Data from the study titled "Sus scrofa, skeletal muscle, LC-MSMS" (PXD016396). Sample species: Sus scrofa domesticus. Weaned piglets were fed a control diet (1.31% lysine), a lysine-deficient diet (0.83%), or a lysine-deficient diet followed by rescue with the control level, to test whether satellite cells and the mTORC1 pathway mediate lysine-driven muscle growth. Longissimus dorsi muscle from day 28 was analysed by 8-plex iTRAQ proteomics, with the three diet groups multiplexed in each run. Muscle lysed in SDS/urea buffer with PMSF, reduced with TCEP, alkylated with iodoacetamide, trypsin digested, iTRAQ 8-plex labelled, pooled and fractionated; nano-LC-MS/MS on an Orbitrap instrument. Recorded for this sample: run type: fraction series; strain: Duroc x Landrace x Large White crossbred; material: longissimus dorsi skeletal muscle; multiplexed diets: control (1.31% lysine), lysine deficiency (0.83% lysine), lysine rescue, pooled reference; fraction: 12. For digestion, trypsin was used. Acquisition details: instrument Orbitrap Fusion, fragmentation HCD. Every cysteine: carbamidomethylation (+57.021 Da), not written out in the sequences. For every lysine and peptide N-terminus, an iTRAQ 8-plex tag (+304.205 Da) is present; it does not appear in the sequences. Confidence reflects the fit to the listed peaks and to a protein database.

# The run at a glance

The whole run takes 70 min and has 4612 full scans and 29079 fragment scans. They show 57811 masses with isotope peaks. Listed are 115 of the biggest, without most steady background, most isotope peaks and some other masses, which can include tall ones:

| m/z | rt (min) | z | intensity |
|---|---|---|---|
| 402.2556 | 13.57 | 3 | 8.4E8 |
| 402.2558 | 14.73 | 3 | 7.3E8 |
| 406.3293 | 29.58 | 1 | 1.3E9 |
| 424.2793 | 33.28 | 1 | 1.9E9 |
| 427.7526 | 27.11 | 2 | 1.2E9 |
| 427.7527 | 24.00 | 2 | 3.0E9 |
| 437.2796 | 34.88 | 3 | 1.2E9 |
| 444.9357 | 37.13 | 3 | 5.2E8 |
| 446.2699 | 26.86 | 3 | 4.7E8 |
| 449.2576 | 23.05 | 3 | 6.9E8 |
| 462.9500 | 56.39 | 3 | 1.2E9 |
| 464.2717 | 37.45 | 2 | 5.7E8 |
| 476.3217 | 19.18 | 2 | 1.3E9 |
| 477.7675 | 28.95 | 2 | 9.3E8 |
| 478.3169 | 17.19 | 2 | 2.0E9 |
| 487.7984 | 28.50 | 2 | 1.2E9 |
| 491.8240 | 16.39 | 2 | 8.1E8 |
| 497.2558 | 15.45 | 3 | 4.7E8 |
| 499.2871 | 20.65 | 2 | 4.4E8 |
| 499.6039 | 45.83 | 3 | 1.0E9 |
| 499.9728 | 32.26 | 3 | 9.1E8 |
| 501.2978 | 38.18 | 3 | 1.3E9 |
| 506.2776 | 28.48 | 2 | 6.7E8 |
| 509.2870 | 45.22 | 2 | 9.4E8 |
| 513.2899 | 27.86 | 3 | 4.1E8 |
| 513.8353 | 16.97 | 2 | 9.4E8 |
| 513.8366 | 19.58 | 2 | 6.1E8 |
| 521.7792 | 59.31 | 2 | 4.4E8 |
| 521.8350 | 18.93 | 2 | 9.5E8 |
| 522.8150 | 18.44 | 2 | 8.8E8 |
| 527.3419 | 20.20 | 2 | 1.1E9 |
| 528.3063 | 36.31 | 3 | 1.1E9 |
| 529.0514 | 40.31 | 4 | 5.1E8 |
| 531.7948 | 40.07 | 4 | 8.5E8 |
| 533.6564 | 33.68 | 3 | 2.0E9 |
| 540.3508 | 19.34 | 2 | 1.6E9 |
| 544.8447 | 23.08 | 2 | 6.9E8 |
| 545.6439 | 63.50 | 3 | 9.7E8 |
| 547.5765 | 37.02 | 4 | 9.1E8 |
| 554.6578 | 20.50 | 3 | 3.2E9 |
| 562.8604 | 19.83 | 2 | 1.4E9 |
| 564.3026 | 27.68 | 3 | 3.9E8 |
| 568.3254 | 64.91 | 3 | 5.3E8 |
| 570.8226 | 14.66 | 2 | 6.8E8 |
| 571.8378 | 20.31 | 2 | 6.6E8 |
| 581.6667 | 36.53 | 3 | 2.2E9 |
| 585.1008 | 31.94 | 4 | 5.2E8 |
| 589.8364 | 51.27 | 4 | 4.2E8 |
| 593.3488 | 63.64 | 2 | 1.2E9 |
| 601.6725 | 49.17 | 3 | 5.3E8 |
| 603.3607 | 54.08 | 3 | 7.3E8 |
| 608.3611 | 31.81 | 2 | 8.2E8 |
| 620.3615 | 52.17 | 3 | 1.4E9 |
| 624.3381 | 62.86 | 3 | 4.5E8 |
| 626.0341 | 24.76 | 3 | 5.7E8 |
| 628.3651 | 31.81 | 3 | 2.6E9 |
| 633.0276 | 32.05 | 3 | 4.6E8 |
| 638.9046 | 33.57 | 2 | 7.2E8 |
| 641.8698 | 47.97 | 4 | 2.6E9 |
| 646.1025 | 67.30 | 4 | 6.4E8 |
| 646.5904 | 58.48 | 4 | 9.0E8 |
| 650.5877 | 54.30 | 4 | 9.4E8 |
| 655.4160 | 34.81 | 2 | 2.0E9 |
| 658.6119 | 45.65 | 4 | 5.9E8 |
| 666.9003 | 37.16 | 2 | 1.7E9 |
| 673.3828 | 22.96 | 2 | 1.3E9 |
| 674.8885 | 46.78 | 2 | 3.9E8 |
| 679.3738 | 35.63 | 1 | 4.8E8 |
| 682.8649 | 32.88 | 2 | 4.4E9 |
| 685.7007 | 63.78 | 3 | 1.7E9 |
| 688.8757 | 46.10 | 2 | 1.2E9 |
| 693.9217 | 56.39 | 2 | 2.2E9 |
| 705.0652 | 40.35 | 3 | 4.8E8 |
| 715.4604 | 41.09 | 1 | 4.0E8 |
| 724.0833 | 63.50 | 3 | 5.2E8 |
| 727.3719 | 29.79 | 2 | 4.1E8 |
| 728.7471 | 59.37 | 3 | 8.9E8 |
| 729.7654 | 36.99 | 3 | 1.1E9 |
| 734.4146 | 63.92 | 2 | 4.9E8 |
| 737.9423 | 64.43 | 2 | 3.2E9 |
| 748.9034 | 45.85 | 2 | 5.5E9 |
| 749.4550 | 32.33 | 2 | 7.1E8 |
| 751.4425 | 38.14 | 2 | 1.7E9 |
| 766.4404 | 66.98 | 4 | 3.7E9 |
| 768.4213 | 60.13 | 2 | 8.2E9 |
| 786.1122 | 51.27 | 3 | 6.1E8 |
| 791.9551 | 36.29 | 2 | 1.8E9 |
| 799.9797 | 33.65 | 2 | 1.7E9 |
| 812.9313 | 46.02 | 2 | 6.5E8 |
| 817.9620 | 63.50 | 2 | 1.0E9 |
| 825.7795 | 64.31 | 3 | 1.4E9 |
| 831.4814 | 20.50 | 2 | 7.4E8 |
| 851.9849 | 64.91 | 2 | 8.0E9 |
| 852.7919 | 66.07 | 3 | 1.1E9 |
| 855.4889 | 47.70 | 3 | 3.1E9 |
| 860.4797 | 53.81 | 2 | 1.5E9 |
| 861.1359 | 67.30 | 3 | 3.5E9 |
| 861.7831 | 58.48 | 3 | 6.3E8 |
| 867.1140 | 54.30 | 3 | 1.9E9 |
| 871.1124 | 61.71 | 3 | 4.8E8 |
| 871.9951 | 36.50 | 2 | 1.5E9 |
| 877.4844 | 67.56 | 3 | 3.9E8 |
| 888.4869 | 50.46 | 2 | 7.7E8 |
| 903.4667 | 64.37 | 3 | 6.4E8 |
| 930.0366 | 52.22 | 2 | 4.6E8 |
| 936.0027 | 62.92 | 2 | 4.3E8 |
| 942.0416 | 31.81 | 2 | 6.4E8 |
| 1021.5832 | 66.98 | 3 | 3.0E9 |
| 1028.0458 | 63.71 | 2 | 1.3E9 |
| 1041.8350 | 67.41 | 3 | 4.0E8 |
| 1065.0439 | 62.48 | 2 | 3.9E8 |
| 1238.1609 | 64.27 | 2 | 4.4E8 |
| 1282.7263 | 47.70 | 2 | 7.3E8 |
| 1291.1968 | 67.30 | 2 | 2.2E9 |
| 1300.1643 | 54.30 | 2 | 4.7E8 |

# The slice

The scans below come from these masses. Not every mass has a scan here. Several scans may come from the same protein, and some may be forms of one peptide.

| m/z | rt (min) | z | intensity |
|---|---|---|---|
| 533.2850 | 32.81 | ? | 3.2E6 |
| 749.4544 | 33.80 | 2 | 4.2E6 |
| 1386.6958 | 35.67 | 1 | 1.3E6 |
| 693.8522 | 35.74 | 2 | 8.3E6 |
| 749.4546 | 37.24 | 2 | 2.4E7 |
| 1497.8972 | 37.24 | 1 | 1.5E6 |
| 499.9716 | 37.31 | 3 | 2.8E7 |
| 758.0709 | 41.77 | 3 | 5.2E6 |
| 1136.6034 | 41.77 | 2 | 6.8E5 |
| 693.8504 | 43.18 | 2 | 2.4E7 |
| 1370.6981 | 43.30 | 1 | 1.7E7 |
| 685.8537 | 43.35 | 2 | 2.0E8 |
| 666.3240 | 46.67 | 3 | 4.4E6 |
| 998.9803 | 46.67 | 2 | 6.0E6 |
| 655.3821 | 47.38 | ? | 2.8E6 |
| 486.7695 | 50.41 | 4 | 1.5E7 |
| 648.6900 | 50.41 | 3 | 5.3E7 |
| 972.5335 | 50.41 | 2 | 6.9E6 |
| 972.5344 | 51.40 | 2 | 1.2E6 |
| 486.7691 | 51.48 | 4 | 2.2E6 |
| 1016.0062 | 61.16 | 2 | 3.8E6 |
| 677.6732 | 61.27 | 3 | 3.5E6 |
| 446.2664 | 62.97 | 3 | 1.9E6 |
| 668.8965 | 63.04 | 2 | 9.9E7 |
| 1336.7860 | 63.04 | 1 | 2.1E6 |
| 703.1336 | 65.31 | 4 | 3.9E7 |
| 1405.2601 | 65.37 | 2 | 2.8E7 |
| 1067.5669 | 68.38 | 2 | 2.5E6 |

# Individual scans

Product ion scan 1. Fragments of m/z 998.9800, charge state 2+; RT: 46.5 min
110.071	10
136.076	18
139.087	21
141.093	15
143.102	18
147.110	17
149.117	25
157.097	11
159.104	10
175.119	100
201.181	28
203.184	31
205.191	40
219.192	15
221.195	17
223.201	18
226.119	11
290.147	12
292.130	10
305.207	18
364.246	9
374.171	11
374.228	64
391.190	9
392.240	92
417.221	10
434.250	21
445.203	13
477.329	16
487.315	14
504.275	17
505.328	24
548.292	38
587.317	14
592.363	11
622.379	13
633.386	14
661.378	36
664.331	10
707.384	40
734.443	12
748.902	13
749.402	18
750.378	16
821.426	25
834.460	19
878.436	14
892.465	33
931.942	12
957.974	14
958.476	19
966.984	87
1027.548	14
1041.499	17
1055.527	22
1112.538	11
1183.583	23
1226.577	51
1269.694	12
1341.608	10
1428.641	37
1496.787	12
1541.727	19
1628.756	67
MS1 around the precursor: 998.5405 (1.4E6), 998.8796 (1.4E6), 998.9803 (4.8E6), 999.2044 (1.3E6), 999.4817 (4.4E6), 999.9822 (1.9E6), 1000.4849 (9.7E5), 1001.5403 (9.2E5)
Peak assignments: 175.119 y1 | 392.240 b1 | 966.984 precursor-CH4SO++ | 1226.577 y10-CH4SO | 707.384 b4 | 1428.641 y12-CH4SO | 892.465 b6 | 821.426 b5 | 505.328 b2 | 1183.583 b8 | 1055.527 b7 | 1541.727 y13-CH4SO | 136.076 immonium Y | 1041.499 y8-CH4SO | 504.275 y4 | 477.329 a2 | 750.378 y6-CH4SO | 587.317 y5-CH4SO | 487.315 b2-H2O | 878.436 y7-CH4SO | 290.147 y2 | 1112.538 y9-CH4SO | 592.363 b3 | 1341.608 y11-CH4SO | 364.246 a1 | 391.190 y3
Leading candidate: SISDNAYQYM[+15.9949]LTDR
Reliability: high
Runners-up: -
From: Myosin-7 (MYH7, P79293)

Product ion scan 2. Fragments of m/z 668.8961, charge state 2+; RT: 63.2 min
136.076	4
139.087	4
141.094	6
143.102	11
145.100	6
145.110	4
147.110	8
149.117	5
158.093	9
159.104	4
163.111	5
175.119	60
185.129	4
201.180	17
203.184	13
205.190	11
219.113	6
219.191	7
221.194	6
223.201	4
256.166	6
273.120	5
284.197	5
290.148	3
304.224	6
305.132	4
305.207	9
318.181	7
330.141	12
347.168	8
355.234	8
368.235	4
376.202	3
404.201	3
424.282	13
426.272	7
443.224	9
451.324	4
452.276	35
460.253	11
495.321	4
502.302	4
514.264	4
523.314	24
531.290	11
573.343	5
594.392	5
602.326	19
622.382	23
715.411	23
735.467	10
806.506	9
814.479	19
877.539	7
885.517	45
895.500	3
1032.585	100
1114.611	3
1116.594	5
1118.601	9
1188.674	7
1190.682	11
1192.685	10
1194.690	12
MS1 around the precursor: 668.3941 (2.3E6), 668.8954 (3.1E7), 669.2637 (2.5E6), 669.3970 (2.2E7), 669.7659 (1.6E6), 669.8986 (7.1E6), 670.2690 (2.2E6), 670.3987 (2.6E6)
Peak assignments: 175.119 y1 | 885.517 y9 | 452.276 b1 | 523.314 b2 | 622.382 b3 | 715.411 y7 | 814.479 y8 | 602.326 y6 | 424.282 a1 | 330.141 y3-NH3 | 460.253 y4 | 531.290 y5 | 735.467 b4 | 806.506 b5 | 158.093 y1-NH3 | 443.224 y4-NH3 | 355.234 internal AVIA | 347.168 y3 | 877.539 b6 | 256.166 internal IAA | 273.120 y2-NH3 | 284.197 internal AVI | 594.392 a3 | 495.321 a2 | 185.129 internal IA | 514.264 y5-NH3 | 290.148 y2
Leading candidate: FAVIAAIGDR
Reliability: high
Runners-up: -
From: Myosin-7 (MYH7, P79293)

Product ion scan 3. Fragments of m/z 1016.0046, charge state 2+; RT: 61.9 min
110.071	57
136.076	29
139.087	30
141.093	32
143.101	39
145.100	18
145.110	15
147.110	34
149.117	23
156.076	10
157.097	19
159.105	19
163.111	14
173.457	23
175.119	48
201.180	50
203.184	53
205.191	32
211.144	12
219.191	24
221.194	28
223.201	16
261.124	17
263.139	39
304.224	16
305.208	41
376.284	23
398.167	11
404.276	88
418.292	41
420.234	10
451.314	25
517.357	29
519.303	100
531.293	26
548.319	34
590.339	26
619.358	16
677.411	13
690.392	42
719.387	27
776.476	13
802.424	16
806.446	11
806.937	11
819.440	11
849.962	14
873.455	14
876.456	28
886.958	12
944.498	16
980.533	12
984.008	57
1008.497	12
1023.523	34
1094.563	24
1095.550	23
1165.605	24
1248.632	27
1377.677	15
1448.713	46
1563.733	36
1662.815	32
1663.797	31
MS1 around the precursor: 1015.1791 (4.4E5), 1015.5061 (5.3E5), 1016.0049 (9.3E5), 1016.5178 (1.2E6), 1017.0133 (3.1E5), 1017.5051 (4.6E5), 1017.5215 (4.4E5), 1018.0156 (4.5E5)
Peak assignments: 519.303 b2 | 404.276 b1 | 984.008 precursor-CH4SO++ | 175.119 y1 | 1448.713 y14-CH4SO | 690.392 y6 | 1563.733 y15-CH4SO | 1023.523 y9 | 548.319 y4 | 136.076 immonium Y | 876.456 y8 | 1248.632 y12-CH4SO | 719.387 b4 | 531.293 y4-NH3 | 590.339 b3 | 1094.563 y10 | 1165.605 y11 | 376.284 a1 | 619.358 y5 | 802.424 b5-CH4SO | 944.498 b7-CH4SO | 1377.677 y13-CH4SO | 1008.497 b7 | 819.440 y7
Leading candidate: VDAEM[+15.9949]AAFGEAAPYLR
Reliability: high
Runners-up: -
From: Myosin-7 (MYH7, P79293)

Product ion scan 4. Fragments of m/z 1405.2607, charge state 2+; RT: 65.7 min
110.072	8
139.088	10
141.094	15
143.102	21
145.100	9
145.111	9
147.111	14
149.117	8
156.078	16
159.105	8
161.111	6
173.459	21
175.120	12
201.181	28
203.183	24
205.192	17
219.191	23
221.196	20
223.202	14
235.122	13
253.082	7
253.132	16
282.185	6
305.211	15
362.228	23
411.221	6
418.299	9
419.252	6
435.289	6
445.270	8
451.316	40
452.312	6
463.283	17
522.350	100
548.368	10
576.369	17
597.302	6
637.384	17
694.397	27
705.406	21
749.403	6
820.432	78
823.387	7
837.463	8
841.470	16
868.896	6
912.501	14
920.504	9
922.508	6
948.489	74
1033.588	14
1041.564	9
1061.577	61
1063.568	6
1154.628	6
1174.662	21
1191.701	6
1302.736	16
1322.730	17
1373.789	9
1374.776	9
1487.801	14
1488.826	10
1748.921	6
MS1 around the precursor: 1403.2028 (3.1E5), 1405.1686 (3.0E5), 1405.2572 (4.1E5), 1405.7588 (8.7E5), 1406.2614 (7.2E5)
Peak assignments: 522.350 y2 | 820.432 b5 | 948.489 b6 | 1061.577 b7 | 451.316 y1 | 694.397 y4 | 362.228 b1 | 705.406 b4 | 1174.662 b8 | 463.283 b2 | 1322.730 y10 | 637.384 y3 | 576.369 b3 | 1302.736 b9 | 841.470 y5 | 305.211 cleaved tag | 1487.801 b11 | 912.501 y6 | 548.368 a3 | 1041.564 y7 | 445.270 b2-H2O | 411.221 internal PALE | 1154.628 y8 | 435.289 a2 | 922.508 y15-H2O++ | 1748.921 y14
Leading candidate: GTLEDQIIQANPALEAFGN[+0.9840]AK
Reliability: high
Runners-up: -
From: Myosin-7 (MYH7, P79293)

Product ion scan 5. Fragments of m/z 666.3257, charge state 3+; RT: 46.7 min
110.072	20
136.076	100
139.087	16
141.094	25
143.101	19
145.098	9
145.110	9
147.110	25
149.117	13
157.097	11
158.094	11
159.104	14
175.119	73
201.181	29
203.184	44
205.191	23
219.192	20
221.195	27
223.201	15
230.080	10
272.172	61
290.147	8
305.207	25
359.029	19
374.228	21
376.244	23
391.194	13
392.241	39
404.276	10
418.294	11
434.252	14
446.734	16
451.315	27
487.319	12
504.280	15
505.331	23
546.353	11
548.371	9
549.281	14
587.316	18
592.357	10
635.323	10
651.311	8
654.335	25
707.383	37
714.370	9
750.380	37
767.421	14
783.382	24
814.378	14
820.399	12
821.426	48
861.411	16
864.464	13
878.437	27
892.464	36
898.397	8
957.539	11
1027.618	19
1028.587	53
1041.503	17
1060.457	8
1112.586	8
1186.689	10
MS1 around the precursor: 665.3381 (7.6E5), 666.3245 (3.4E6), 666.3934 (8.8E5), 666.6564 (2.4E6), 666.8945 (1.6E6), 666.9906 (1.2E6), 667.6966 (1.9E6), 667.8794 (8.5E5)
Same neutral mass as scan 1, in a different charge state and at about the same time. Recurring here: scan 1's b3, b4, b5, b6, y1, y2, y3 and y4.
Peak assignments: 136.076 immonium Y | 175.119 y1 | 821.426 b5 | 392.241 b1 | 750.380 y6-CH4SO | 707.383 b4 | 892.464 b6 | 878.437 y7-CH4SO | 505.331 b2 | 587.316 y5-CH4SO | 1041.503 y8-CH4SO | 504.280 y4 | 814.378 y6 | 391.194 y3 | 487.319 b2-H2O | 158.094 y1-NH3 | 592.357 b3 | 290.147 y2 | 651.311 y5
Leading candidate: SISDNAYQYM[+15.9949]LTDR
Reliability: high
Runners-up: -
From: Myosin-7 (MYH7, P79293)

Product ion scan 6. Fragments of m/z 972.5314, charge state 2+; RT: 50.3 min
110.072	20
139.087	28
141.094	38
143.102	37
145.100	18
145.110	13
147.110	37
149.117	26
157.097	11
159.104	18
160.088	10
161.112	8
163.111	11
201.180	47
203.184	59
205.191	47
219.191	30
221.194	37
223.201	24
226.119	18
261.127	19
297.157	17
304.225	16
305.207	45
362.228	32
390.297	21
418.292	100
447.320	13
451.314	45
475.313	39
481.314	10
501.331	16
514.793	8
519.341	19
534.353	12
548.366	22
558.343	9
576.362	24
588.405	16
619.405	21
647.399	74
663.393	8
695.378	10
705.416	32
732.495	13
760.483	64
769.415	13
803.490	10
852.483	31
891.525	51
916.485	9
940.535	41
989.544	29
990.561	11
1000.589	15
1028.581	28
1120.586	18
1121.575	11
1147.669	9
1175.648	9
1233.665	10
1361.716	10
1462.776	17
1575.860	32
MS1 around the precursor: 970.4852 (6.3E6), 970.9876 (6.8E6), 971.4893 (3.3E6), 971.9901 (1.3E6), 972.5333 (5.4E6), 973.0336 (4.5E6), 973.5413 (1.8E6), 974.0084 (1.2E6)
Peak assignments: 418.292 b1 | 647.399 b4 | 760.483 b5 | 891.525 b6 | 451.314 y1 | 940.535 precursor-CH4SO++ | 705.416 y4-CH4SO | 852.483 y5-CH4SO | 989.544 y6-CH4SO | 1028.581 b7 | 576.362 b3 | 548.366 a3 | 619.405 a4 | 390.297 a1 | 110.072 immonium H | 519.341 b2 | 1120.586 y7-CH4SO | 1462.776 y11-CH4SO | 501.331 b2-H2O | 1000.589 a7 | 769.415 y4 | 534.353 y2-CH4SO | 1361.716 y10-CH4SO | 1233.665 y8-CH4SO | 916.485 y5 | 1175.648 b8 | 514.793 b7++
Leading candidate: LTGAIMHFGNM[+15.9949]K
Reliability: high
Runners-up: -
From: Myosin-7 (MYH7, P79293)

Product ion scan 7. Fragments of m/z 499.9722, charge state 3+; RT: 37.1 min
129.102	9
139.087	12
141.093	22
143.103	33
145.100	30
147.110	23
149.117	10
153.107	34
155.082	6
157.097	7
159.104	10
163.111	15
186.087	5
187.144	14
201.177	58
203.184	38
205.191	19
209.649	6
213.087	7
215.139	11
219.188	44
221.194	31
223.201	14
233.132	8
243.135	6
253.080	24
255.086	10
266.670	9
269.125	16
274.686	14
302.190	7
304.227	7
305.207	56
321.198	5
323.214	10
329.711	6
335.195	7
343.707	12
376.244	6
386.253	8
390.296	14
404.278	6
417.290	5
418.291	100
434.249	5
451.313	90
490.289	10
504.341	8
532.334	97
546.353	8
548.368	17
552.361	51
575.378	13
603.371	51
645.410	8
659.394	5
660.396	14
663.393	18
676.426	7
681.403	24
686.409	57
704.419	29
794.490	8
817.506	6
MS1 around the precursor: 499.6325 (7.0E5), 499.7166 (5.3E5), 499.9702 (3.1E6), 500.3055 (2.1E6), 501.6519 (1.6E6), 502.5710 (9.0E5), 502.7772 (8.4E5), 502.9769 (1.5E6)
Peak assignments: 418.291 b1 | 532.334 b2 | 451.313 y1 | 686.409 b4-H2O | 603.371 b3 | 552.361 y2 | 704.419 b4 | 681.403 y3 | 663.393 y3-H2O | 187.144 internal TL-CO | 390.296 a1 | 575.378 a3 | 215.139 internal TL | 504.341 a2 | 794.490 y4 | 676.426 a4 | 817.506 b5 | 186.087 internal NA
Leading candidate: INATLETK
Reliability: high
Runners-up: -
From: a variant or close relative of Myosin-7 (MYH7, P79293)

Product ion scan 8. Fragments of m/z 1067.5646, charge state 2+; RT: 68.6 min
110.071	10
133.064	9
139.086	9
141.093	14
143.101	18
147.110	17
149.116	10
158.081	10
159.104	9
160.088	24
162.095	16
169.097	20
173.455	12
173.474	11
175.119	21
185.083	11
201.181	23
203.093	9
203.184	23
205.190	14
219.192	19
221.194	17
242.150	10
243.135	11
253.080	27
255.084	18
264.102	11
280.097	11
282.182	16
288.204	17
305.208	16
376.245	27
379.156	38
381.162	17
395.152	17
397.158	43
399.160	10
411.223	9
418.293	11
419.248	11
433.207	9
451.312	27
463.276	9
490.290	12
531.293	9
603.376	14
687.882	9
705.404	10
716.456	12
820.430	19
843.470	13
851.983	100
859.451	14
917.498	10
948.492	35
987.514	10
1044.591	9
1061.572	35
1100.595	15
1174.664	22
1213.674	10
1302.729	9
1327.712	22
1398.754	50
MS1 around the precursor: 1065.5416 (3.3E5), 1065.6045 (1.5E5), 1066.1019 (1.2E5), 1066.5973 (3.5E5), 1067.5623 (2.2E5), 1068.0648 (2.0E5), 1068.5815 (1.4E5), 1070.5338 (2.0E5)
Relative to scan 4, this peptide measures about 675.39 Da lighter. Recurring here: that scan's b2, b4, b5, b6, b7, b8 and b9.
Peak assignments: 948.492 b6 | 1061.572 b7 | 1174.664 b8 | 820.430 b5 | 705.404 b4 | 1302.729 b9 | 463.276 b2
Leading candidate: GTLEDQIIQANPALEAF
Reliability: medium
Runners-up: -
From: Myosin-7 (MYH7, P79293), if the peptide is right

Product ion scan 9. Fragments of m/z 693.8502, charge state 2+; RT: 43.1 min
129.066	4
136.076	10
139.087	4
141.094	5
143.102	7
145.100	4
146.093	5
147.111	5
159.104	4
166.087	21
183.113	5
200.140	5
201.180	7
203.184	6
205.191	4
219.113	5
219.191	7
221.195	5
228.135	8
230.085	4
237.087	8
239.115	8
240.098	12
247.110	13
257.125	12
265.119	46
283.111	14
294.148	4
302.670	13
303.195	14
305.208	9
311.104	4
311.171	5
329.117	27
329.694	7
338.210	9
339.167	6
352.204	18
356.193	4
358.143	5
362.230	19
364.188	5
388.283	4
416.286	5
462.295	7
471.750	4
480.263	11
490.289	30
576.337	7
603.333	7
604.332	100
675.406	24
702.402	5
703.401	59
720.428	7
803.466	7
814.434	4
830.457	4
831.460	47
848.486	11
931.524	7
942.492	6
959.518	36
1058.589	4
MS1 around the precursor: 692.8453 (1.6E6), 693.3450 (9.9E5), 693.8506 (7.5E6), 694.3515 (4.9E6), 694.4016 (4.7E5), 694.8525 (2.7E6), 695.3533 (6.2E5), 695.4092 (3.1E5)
Peak assignments: 604.332 b3 | 703.401 b4 | 831.460 b5 | 265.119 y2-CH4SO | 959.518 b6 | 490.289 b2 | 329.117 y2 | 675.406 a4 | 362.230 b1 | 247.110 internal VM[+15.9949] | 257.125 internal QQ | 136.076 immonium Y | 228.135 internal VQ | 803.466 a5 | 931.524 a6 | 462.295 a2 | 576.337 a3 | 942.492 b6-NH3 | 200.140 internal VQ-CO | 364.188 y3-CH4SO | 311.104 y2-H2O | 814.434 b5-NH3 | 1058.589 b7 | 356.193 internal VQQ
Leading candidate: GQNVQQVM[+15.9949]Y
Reliability: high
Runners-up: -
From: Myosin-7 (MYH7, P79293)

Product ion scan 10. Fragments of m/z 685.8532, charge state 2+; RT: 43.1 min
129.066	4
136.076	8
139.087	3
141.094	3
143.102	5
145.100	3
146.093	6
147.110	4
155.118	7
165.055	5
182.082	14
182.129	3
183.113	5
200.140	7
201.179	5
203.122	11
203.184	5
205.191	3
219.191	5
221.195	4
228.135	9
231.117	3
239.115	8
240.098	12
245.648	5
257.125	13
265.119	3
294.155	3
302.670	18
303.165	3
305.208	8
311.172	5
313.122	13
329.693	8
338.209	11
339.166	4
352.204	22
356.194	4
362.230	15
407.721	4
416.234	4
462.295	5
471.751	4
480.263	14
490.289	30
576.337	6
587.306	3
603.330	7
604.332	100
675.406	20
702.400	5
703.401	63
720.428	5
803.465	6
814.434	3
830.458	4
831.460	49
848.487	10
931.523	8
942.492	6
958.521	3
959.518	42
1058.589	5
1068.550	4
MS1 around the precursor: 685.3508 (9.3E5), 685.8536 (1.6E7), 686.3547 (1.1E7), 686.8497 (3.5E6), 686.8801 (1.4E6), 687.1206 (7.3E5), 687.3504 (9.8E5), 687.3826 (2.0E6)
Compared with scan 9, the neutral mass is about 15.99 Da lighter. Shared peaks include that scan's b1, b2, b3, b4, b5, b6 and b7. Shifted by that mass: that scan's y2 to 313.122.
Peak assignments: 604.332 b3 | 703.401 b4 | 831.460 b5 | 959.518 b6 | 490.289 b2 | 675.406 a4 | 362.230 b1 | 182.082 y1 | 257.125 internal QQ | 313.122 y2 | 203.122 internal VM-CO | 228.135 internal VQ | 136.076 immonium Y | 931.523 a6 | 200.140 internal VQ-CO | 803.465 a5 | 576.337 a3 | 942.492 b6-NH3 | 1058.589 b7 | 462.295 a2 | 356.194 internal VQQ | 587.306 b3-NH3 | 231.117 internal VM | 814.434 b5-NH3
Leading candidate: GQNVQQVMY
Reliability: high
Runners-up: -
From: Myosin-7 (MYH7, P79293)

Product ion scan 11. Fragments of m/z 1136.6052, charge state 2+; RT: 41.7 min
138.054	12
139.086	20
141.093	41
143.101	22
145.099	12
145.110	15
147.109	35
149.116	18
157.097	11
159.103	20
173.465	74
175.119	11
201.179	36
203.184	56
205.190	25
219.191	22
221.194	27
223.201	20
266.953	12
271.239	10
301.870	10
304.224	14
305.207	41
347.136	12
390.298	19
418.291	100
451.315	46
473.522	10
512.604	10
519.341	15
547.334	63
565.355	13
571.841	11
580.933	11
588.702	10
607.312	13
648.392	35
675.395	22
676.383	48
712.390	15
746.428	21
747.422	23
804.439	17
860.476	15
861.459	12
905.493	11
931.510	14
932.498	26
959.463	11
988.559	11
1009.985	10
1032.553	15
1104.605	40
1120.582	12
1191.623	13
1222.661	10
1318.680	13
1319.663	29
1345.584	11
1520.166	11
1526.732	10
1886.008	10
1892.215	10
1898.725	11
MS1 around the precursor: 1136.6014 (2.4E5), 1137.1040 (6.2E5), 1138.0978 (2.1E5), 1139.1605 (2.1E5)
Peak assignments: 418.291 b1 | 547.334 b2 | 676.383 b3 | 451.315 y1 | 648.392 a3 | 932.498 b7 | 747.422 b4 | 390.298 a1 | 804.439 b5 | 519.341 a2 | 565.355 y2 | 861.459 b6
Leading candidate: LEEAGGASSVQIEMNK isolated at M+1
Reliability: high
Runners-up: -
From: a variant or close relative of Myosin-7 (MYH7, P79293)

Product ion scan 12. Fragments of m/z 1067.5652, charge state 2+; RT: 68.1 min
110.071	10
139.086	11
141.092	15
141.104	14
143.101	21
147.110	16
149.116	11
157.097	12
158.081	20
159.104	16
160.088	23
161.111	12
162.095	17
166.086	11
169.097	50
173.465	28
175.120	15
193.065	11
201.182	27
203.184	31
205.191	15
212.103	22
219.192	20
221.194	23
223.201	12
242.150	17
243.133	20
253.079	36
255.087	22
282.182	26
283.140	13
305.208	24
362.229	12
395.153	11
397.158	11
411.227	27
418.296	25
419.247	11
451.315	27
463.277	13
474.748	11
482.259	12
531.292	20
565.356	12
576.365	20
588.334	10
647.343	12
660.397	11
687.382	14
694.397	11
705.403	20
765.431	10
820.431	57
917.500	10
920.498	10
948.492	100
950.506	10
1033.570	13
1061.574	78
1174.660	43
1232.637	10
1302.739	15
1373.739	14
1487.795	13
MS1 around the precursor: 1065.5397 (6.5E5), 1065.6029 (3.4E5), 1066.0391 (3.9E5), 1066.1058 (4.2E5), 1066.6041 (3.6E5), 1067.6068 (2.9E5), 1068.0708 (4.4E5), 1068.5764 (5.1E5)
Against scan 4, this peptide measures about 675.39 Da lighter. The peaks in common include scan 4's b3, b4, b5, b6, b7, b8, b9 and b11. Shifted by that mass: scan 4's y10 to 647.343 (y6 here).
Peak assignments: 948.492 b6 | 1061.574 b7 | 820.431 b5 | 1174.660 b8 | 282.182 internal PAL | 576.365 b3 | 705.403 b4 | 1302.739 b9 | 1373.739 b10 | 1487.795 b11 | 463.277 b2 | 283.140 internal ANP | 362.229 b1 | 647.343 y6 | 482.259 internal PALEA | 166.086 y1 | 920.498 a6
Leading candidate: GTLEDQIIQANPALEAF
Reliability: high
Runners-up: -
From: Myosin-7 (MYH7, P79293)

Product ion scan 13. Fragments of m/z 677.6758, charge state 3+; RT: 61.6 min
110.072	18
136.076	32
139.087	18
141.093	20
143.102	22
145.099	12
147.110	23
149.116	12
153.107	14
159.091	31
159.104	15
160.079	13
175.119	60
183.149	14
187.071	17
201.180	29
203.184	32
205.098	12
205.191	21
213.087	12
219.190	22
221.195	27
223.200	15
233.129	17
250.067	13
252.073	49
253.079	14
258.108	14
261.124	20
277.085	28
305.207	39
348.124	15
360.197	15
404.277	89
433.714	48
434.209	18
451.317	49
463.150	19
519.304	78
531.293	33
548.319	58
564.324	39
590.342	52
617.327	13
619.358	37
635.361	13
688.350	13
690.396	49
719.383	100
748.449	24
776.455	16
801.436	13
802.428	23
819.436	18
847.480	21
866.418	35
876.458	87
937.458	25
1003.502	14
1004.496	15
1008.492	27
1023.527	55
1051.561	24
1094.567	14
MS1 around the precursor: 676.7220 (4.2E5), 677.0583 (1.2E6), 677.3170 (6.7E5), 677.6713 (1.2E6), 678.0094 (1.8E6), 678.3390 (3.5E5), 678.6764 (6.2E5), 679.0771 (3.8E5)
The same neutral mass as scan 3, at another charge and at about the same time. The peaks in common include that scan's y1, y4, y5, y6, y7, y8, y9 and y10.
Peak assignments: 719.383 b4 | 404.277 b1 | 876.458 y8 | 519.304 b2 | 175.119 y1 | 548.319 y4 | 1023.527 y9 | 590.342 b3 | 690.396 y6 | 619.358 y5 | 866.418 b5 | 531.293 y4-NH3 | 136.076 immonium Y | 277.085 internal EM[+15.9949] | 1008.492 b7 | 937.458 b6 | 802.428 b5-CH4SO | 261.124 internal PY | 463.150 internal DAEM[+15.9949] | 819.436 y7 | 233.129 internal PY-CO | 187.071 internal DA | 348.124 internal AEM[+15.9949] | 258.108 internal GEA | 1094.567 y10 | 801.436 y7-H2O | 205.098 internal FG
Leading candidate: VDAEM[+15.9949]AAFGEAAPYLR
Reliability: high
Runners-up: -
From: Myosin-7 (MYH7, P79293)

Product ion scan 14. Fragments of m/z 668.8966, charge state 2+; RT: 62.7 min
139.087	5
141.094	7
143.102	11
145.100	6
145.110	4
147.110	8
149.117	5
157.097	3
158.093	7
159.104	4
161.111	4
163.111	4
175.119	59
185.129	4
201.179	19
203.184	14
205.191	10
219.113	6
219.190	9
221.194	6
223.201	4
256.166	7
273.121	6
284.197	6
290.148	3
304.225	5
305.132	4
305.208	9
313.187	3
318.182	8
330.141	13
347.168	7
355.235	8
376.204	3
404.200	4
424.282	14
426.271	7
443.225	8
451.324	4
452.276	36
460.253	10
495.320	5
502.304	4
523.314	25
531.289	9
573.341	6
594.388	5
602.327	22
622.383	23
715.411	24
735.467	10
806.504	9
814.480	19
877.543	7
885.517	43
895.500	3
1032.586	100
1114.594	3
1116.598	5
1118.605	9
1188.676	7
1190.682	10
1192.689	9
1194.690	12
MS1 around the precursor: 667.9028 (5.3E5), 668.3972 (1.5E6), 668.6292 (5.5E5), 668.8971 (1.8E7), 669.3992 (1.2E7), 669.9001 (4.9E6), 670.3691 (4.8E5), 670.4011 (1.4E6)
The same precursor as scan 2 and at about the same time. The peaks in common include scan 2's y2, y3, y4, y5, y6, y7, y8 and y9.
Peak assignments: 175.119 y1 | 885.517 y9 | 452.276 b1 | 523.314 b2 | 715.411 y7 | 622.383 b3 | 602.327 y6 | 814.480 y8 | 424.282 a1 | 330.141 y3-NH3 | 735.467 b4 | 460.253 y4 | 531.289 y5 | 806.504 b5 | 355.235 internal AVIA | 443.225 y4-NH3 | 158.093 y1-NH3 | 347.168 y3 | 256.166 internal IAA | 877.543 b6 | 284.197 internal AVI | 273.121 y2-NH3 | 594.388 a3 | 495.320 a2 | 185.129 internal IA | 313.187 internal AAIG | 290.148 y2
Leading candidate: FAVIAAIGDR
Reliability: high
Runners-up: -
From: Myosin-7 (MYH7, P79293)

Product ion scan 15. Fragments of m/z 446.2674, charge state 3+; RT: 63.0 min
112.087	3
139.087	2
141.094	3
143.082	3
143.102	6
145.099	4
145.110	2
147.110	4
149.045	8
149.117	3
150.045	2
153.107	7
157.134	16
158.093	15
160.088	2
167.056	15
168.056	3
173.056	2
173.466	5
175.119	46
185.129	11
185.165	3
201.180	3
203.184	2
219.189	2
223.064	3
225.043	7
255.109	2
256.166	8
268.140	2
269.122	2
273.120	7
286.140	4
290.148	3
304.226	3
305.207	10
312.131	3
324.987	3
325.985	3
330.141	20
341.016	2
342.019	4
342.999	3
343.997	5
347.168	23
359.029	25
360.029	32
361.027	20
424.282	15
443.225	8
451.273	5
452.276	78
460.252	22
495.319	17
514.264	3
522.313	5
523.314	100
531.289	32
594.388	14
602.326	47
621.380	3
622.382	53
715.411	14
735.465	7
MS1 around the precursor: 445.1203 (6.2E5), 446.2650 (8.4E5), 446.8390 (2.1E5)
Same neutral mass as scan 14, in a different charge state and at about the same time. The peaks in common include scan 14's b4, y1, y2, y3, y4, y5, y6 and y7.
Peak assignments: 523.314 b2 | 452.276 b1 | 622.382 b3 | 602.326 y6 | 175.119 y1 | 531.289 y5 | 347.168 y3 | 460.252 y4 | 330.141 y3-NH3 | 495.319 a2 | 157.134 internal IA-CO | 424.282 a1 | 158.093 y1-NH3 | 715.411 y7 | 594.388 a3 | 185.129 internal IA | 443.225 y4-NH3 | 256.166 internal IAA | 273.120 y2-NH3 | 735.465 b4 | 286.140 internal IGD | 143.082 internal AA | 112.087 immonium R-NH3 | 514.264 y5-NH3 | 290.148 y2 | 173.056 internal GD
Leading candidate: FAVIAAIGDR
Reliability: high
Runners-up: -
From: Myosin-7 (MYH7, P79293)

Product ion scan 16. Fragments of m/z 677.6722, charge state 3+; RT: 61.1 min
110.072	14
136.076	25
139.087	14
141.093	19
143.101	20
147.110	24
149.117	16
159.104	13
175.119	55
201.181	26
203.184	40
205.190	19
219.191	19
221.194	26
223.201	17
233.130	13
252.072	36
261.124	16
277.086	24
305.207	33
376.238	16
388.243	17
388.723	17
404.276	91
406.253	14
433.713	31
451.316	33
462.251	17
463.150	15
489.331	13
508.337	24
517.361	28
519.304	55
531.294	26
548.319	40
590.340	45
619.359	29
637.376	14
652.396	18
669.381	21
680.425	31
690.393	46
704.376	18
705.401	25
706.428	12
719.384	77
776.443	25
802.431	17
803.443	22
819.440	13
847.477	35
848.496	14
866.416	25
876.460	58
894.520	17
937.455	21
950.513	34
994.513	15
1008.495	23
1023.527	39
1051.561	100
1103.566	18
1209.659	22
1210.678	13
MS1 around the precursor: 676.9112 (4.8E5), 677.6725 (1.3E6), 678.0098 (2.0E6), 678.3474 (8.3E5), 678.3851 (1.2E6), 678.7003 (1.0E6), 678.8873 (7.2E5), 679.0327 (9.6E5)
The same neutral mass as scan 3, at another charge. Recurring here: that scan's b7, y1, y4, y5, y6, y7, y8 and y9.
Peak assignments: 404.276 b1 | 719.384 b4 | 876.460 y8 | 175.119 y1 | 519.304 b2 | 690.393 y6 | 590.340 b3 | 548.319 y4 | 1023.527 y9 | 619.359 y5 | 531.294 y4-NH3 | 866.416 b5 | 136.076 immonium Y | 1008.495 b7 | 937.455 b6 | 463.150 internal DAEM[+15.9949] | 819.440 y7
Leading candidate: VDAEM[+15.9949]AAFGEAAPYLR
Reliability: high
Runners-up: -
From: Myosin-7 (MYH7, P79293)

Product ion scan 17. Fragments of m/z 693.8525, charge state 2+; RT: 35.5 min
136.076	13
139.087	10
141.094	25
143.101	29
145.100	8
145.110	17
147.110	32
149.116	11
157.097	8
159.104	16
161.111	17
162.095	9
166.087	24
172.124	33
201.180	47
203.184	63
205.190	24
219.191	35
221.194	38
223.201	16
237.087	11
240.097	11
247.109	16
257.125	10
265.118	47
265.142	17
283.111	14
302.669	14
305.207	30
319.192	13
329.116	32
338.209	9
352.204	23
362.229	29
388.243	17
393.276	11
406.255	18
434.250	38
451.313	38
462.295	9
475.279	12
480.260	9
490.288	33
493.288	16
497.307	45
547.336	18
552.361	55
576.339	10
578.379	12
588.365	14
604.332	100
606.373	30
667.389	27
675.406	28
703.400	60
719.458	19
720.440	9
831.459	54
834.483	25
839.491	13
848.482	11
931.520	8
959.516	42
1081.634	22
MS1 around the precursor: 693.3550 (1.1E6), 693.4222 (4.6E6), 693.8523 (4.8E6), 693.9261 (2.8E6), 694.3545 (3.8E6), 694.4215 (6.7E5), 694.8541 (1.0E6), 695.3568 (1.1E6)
Same precursor as scan 9, but 8 min earlier. The peaks in common include scan 9's b1, b2, b3, b4, b5, b6 and y2.
Peak assignments: 604.332 b3 | 703.400 b4 | 831.459 b5 | 265.118 y2-CH4SO | 959.516 b6 | 490.288 b2 | 329.116 y2 | 362.229 b1 | 675.406 a4 | 136.076 immonium Y | 576.339 a3 | 462.295 a2 | 931.520 a6
Leading candidate: GQNVQQVM[+15.9949]Y
Reliability: high
Runners-up: -
From: Myosin-7 (MYH7, P79293)

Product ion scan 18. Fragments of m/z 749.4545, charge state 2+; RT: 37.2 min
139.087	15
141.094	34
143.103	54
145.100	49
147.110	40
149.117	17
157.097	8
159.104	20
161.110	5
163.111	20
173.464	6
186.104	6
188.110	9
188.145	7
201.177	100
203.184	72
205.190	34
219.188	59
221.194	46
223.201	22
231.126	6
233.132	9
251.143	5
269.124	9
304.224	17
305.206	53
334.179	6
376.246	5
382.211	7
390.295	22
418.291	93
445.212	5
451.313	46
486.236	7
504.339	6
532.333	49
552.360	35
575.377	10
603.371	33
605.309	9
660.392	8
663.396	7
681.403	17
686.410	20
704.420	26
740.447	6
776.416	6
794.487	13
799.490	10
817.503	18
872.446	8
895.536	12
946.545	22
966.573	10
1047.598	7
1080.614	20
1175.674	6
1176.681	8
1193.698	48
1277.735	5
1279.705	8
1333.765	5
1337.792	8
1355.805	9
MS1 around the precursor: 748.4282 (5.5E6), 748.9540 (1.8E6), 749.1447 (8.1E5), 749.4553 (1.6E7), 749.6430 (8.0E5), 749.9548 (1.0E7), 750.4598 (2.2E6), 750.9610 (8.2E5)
The same neutral mass as scan 7, in a different charge state and at about the same time. Recurring here: that scan's b2, b3, b4, b5, y1, y2, y3 and y4.
Peak assignments: 418.291 b1 | 532.333 b2 | 451.313 y1 | 552.360 y2 | 603.371 b3 | 704.420 b4 | 946.545 b6 | 390.295 a1 | 686.410 b4-H2O | 1080.614 y7 | 817.503 b5 | 681.403 y3 | 794.487 y4 | 895.536 y5 | 575.377 a3 | 799.490 b5-H2O | 966.573 y6 | 1047.598 b7 | 663.396 y3-H2O | 504.339 a2 | 740.447 precursor-H2O++
Leading candidate: INATLETK
Reliability: high
Runners-up: -
From: a variant or close relative of Myosin-7 (MYH7, P79293)

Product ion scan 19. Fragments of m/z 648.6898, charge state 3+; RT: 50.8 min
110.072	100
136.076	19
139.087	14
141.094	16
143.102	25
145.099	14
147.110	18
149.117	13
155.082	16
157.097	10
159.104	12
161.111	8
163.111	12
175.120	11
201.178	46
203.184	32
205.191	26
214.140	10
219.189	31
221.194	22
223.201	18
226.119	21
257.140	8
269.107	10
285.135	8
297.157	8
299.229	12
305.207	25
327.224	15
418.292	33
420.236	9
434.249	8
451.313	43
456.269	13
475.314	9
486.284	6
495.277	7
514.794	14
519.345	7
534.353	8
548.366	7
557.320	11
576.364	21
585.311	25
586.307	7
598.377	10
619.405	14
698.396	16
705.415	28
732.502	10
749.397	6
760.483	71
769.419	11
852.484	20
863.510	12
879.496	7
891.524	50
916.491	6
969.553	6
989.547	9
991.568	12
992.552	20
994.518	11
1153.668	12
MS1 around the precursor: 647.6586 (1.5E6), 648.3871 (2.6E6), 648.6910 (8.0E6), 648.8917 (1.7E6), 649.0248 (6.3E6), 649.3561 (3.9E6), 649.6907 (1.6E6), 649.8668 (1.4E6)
Same neutral mass as scan 6, in a different charge state and at about the same time. Recurring here: scan 6's b2, b3, b5, b6, b7++, y1, y4 and y5.
Peak assignments: 110.072 immonium H | 760.483 b5 | 891.524 b6 | 451.313 y1 | 418.292 b1 | 705.415 y4-CH4SO | 576.364 b3 | 852.484 y5-CH4SO | 514.794 b7++ | 769.419 y4 | 989.547 y6-CH4SO | 534.353 y2-CH4SO | 548.366 a3 | 519.345 b2 | 916.491 y5
Leading candidate: LTGAIMHFGNM[+15.9949]K
Reliability: fairly high
Runners-up: LTGAIMHYGNMK - very low
The evidence is split between these peptides.
From: Myosin-7 (MYH7, P79293)

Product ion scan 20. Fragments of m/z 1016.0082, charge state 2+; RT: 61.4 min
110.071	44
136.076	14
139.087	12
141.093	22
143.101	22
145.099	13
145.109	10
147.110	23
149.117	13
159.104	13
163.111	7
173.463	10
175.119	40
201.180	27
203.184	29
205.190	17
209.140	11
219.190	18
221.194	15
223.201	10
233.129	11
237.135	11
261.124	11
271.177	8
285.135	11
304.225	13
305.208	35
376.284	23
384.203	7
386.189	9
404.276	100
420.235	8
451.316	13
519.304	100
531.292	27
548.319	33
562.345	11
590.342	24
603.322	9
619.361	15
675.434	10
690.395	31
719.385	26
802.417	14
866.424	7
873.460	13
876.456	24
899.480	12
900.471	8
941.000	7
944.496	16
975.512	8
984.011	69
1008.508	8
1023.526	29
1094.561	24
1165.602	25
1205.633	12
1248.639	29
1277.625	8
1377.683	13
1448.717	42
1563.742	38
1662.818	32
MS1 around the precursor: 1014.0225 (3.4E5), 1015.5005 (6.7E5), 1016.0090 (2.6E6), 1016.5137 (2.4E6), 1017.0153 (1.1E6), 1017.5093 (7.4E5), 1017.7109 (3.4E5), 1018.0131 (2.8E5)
Same neutral mass as scan 13, at another charge and at about the same time. Recurring here: scan 13's b7, y1, y4, y5, y6, y8, y9 and y10.
Peak assignments: 519.304 b2 | 404.276 b1 | 984.011 precursor-CH4SO++ | 1448.717 y14-CH4SO | 175.119 y1 | 1563.742 y15-CH4SO | 548.319 y4 | 690.395 y6 | 1023.526 y9 | 1248.639 y12-CH4SO | 531.292 y4-NH3 | 719.385 b4 | 1165.602 y11 | 590.342 b3 | 1094.561 y10 | 876.456 y8 | 376.284 a1 | 944.496 b7-CH4SO | 619.361 y5 | 136.076 immonium Y | 802.417 y7-NH3 | 1377.683 y13-CH4SO | 873.460 b6-CH4SO | 233.129 internal PY-CO | 562.345 a3 | 261.124 internal PY | 271.177 y2-NH3 | 1008.508 b7 | 1277.625 b10-CH4SO | 866.424 b5
Leading candidate: VDAEM[+15.9949]AAFGEAAPYLR
Reliability: high
Runners-up: -
From: Myosin-7 (MYH7, P79293)

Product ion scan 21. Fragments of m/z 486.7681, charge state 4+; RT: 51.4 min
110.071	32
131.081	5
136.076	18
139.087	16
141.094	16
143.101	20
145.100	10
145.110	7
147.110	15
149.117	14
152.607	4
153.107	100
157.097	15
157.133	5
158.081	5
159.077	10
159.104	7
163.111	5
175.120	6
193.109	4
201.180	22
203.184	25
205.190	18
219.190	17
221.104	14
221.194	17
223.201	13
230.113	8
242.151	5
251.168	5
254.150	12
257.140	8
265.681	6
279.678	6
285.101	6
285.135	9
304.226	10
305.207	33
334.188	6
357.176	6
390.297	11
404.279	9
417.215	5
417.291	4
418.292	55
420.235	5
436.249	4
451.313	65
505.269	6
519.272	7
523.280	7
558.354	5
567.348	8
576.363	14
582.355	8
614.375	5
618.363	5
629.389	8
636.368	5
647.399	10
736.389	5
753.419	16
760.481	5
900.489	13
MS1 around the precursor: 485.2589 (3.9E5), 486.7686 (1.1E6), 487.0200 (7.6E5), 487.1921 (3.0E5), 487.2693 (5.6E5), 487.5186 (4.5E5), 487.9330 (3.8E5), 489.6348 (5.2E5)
Same neutral mass as scan 19, at another charge. A modification may sit on another residue here, which would move the fragments between the two sites. Shared peaks include that scan's b1, b3, b5 and y1.
Peak assignments: 451.313 y1 | 418.292 b1 | 110.071 immonium H | 753.419 y4 | 576.363 b3 | 900.489 y5 | 390.297 a1 | 647.399 b4 | 582.355 y2 | 230.113 internal TGA | 629.389 b4-H2O | 519.272 y6++ | 558.354 b3-H2O | 736.389 y4-NH3 | 760.481 b5
Leading candidate: LTGAIM[+15.9949]HFGNMK
Reliability: fairly high
Runners-up: LTGAIMHYGNMK - very low
The evidence is split between these peptides.
From: Myosin-7 (MYH7, P79293)

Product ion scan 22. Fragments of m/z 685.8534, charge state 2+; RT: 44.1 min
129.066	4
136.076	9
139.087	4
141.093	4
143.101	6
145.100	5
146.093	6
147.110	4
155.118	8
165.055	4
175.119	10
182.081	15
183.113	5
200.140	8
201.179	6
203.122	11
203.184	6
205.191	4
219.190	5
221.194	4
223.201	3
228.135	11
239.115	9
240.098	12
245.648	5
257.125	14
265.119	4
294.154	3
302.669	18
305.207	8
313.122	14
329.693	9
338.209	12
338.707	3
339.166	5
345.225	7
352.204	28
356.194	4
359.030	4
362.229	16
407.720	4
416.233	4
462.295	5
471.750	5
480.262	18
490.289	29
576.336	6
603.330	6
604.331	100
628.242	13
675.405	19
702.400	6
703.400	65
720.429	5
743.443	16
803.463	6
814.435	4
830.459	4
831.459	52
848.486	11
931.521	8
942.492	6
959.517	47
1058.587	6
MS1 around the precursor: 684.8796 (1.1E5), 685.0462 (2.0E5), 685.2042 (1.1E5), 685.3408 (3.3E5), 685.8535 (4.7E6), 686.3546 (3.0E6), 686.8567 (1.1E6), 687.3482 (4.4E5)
Same precursor as scan 10. Shared peaks include scan 10's b2, b3, b4, b5, b6, b7, y1 and y2.
Peak assignments: 604.331 b3 | 703.400 b4 | 831.459 b5 | 959.517 b6 | 490.289 b2 | 675.405 a4 | 362.229 b1 | 182.081 y1 | 313.122 y2 | 257.125 internal QQ | 228.135 internal VQ | 136.076 immonium Y | 931.521 a6 | 200.140 internal VQ-CO | 803.463 a5 | 576.336 a3 | 942.492 b6-NH3 | 1058.587 b7 | 462.295 a2 | 356.194 internal VQQ | 814.435 b5-NH3
Leading candidate: GQNVQQVMY
Reliability: high
Runners-up: -
From: Myosin-7 (MYH7, P79293)

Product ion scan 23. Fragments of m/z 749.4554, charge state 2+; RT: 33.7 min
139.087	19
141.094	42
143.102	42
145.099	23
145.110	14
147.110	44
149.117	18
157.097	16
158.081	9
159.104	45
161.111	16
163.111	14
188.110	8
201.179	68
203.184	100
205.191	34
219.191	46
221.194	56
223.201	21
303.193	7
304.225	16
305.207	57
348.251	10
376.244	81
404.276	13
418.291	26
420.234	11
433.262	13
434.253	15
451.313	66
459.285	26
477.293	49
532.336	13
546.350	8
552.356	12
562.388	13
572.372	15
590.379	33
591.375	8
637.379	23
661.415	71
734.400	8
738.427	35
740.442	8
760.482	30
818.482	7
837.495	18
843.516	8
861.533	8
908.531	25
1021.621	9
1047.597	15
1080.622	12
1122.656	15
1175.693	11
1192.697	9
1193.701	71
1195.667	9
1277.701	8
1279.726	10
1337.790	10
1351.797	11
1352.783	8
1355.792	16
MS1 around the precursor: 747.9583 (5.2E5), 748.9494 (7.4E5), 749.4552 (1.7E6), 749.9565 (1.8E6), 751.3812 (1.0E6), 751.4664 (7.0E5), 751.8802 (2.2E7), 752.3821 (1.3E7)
Peak assignments: 376.244 b1 | 451.313 y1 | 305.207 cleaved tag | 477.293 b2 | 590.379 b3 | 459.285 b2-H2O | 908.531 y5 | 1122.656 y7 | 572.372 b3-H2O | 1047.597 b7 | 562.388 a3 | 348.251 a1 | 1021.621 y6 | 740.442 precursor-H2O++ | 818.482 b5
Leading candidate: ATLEVTQK
Reliability: low
Runners-up: -

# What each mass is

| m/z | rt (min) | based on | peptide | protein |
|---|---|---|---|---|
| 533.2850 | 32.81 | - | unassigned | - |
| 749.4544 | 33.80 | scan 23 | ATLEVTQK (uncertain) | - |
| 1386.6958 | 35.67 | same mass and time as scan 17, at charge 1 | GQNVQQVM[+15.9949]Y | MYH7 |
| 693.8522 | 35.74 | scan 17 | GQNVQQVM[+15.9949]Y | MYH7 |
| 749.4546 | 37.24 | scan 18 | INATLETK | a variant or close relative of MYH7 |
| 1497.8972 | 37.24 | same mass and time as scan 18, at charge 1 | INATLETK | a variant or close relative of MYH7 |
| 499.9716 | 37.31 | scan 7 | INATLETK | a variant or close relative of MYH7 |
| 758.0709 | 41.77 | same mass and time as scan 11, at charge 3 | LEEAGGASSVQIEMNK isolated at M+1 | a variant or close relative of MYH7 |
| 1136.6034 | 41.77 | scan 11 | LEEAGGASSVQIEMNK isolated at M+1 | a variant or close relative of MYH7 |
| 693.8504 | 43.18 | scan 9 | GQNVQQVM[+15.9949]Y | MYH7 |
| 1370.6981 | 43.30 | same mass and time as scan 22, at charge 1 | GQNVQQVMY | MYH7 |
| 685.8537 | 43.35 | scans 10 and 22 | GQNVQQVMY | MYH7 |
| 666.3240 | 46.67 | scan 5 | SISDNAYQYM[+15.9949]LTDR | MYH7 |
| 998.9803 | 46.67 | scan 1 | SISDNAYQYM[+15.9949]LTDR | MYH7 |
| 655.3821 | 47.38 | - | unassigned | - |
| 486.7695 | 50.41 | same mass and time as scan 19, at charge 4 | LTGAIMHFGNM[+15.9949]K | MYH7 |
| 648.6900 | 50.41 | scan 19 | LTGAIMHFGNM[+15.9949]K | MYH7 |
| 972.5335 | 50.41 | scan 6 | LTGAIMHFGNM[+15.9949]K | MYH7 |
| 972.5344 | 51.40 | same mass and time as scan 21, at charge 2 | LTGAIM[+15.9949]HFGNMK | MYH7 |
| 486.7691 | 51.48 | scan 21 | LTGAIM[+15.9949]HFGNMK | MYH7 |
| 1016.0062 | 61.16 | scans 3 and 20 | VDAEM[+15.9949]AAFGEAAPYLR | MYH7 |
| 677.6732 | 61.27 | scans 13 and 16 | VDAEM[+15.9949]AAFGEAAPYLR | MYH7 |
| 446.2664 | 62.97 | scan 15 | FAVIAAIGDR | MYH7 |
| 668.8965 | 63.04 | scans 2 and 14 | FAVIAAIGDR | MYH7 |
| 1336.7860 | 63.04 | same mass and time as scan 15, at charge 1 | FAVIAAIGDR | MYH7 |
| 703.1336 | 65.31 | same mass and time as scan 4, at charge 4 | GTLEDQIIQANPALEAFGN[+0.9840]AK | MYH7 |
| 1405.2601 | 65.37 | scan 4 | GTLEDQIIQANPALEAFGN[+0.9840]AK | MYH7 |
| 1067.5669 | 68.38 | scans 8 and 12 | GTLEDQIIQANPALEAF | MYH7 |

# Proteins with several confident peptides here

- Scans 1, 2, 3, 4, 5, 6, 7, 9, 10, 11, 12, 13, 14, 15, 16, 17, 18, 19, 20, 21 and 22: 9 peptides of Myosin-7 (MYH7, P79293) or of its close relatives. Scan 8 may belong here too.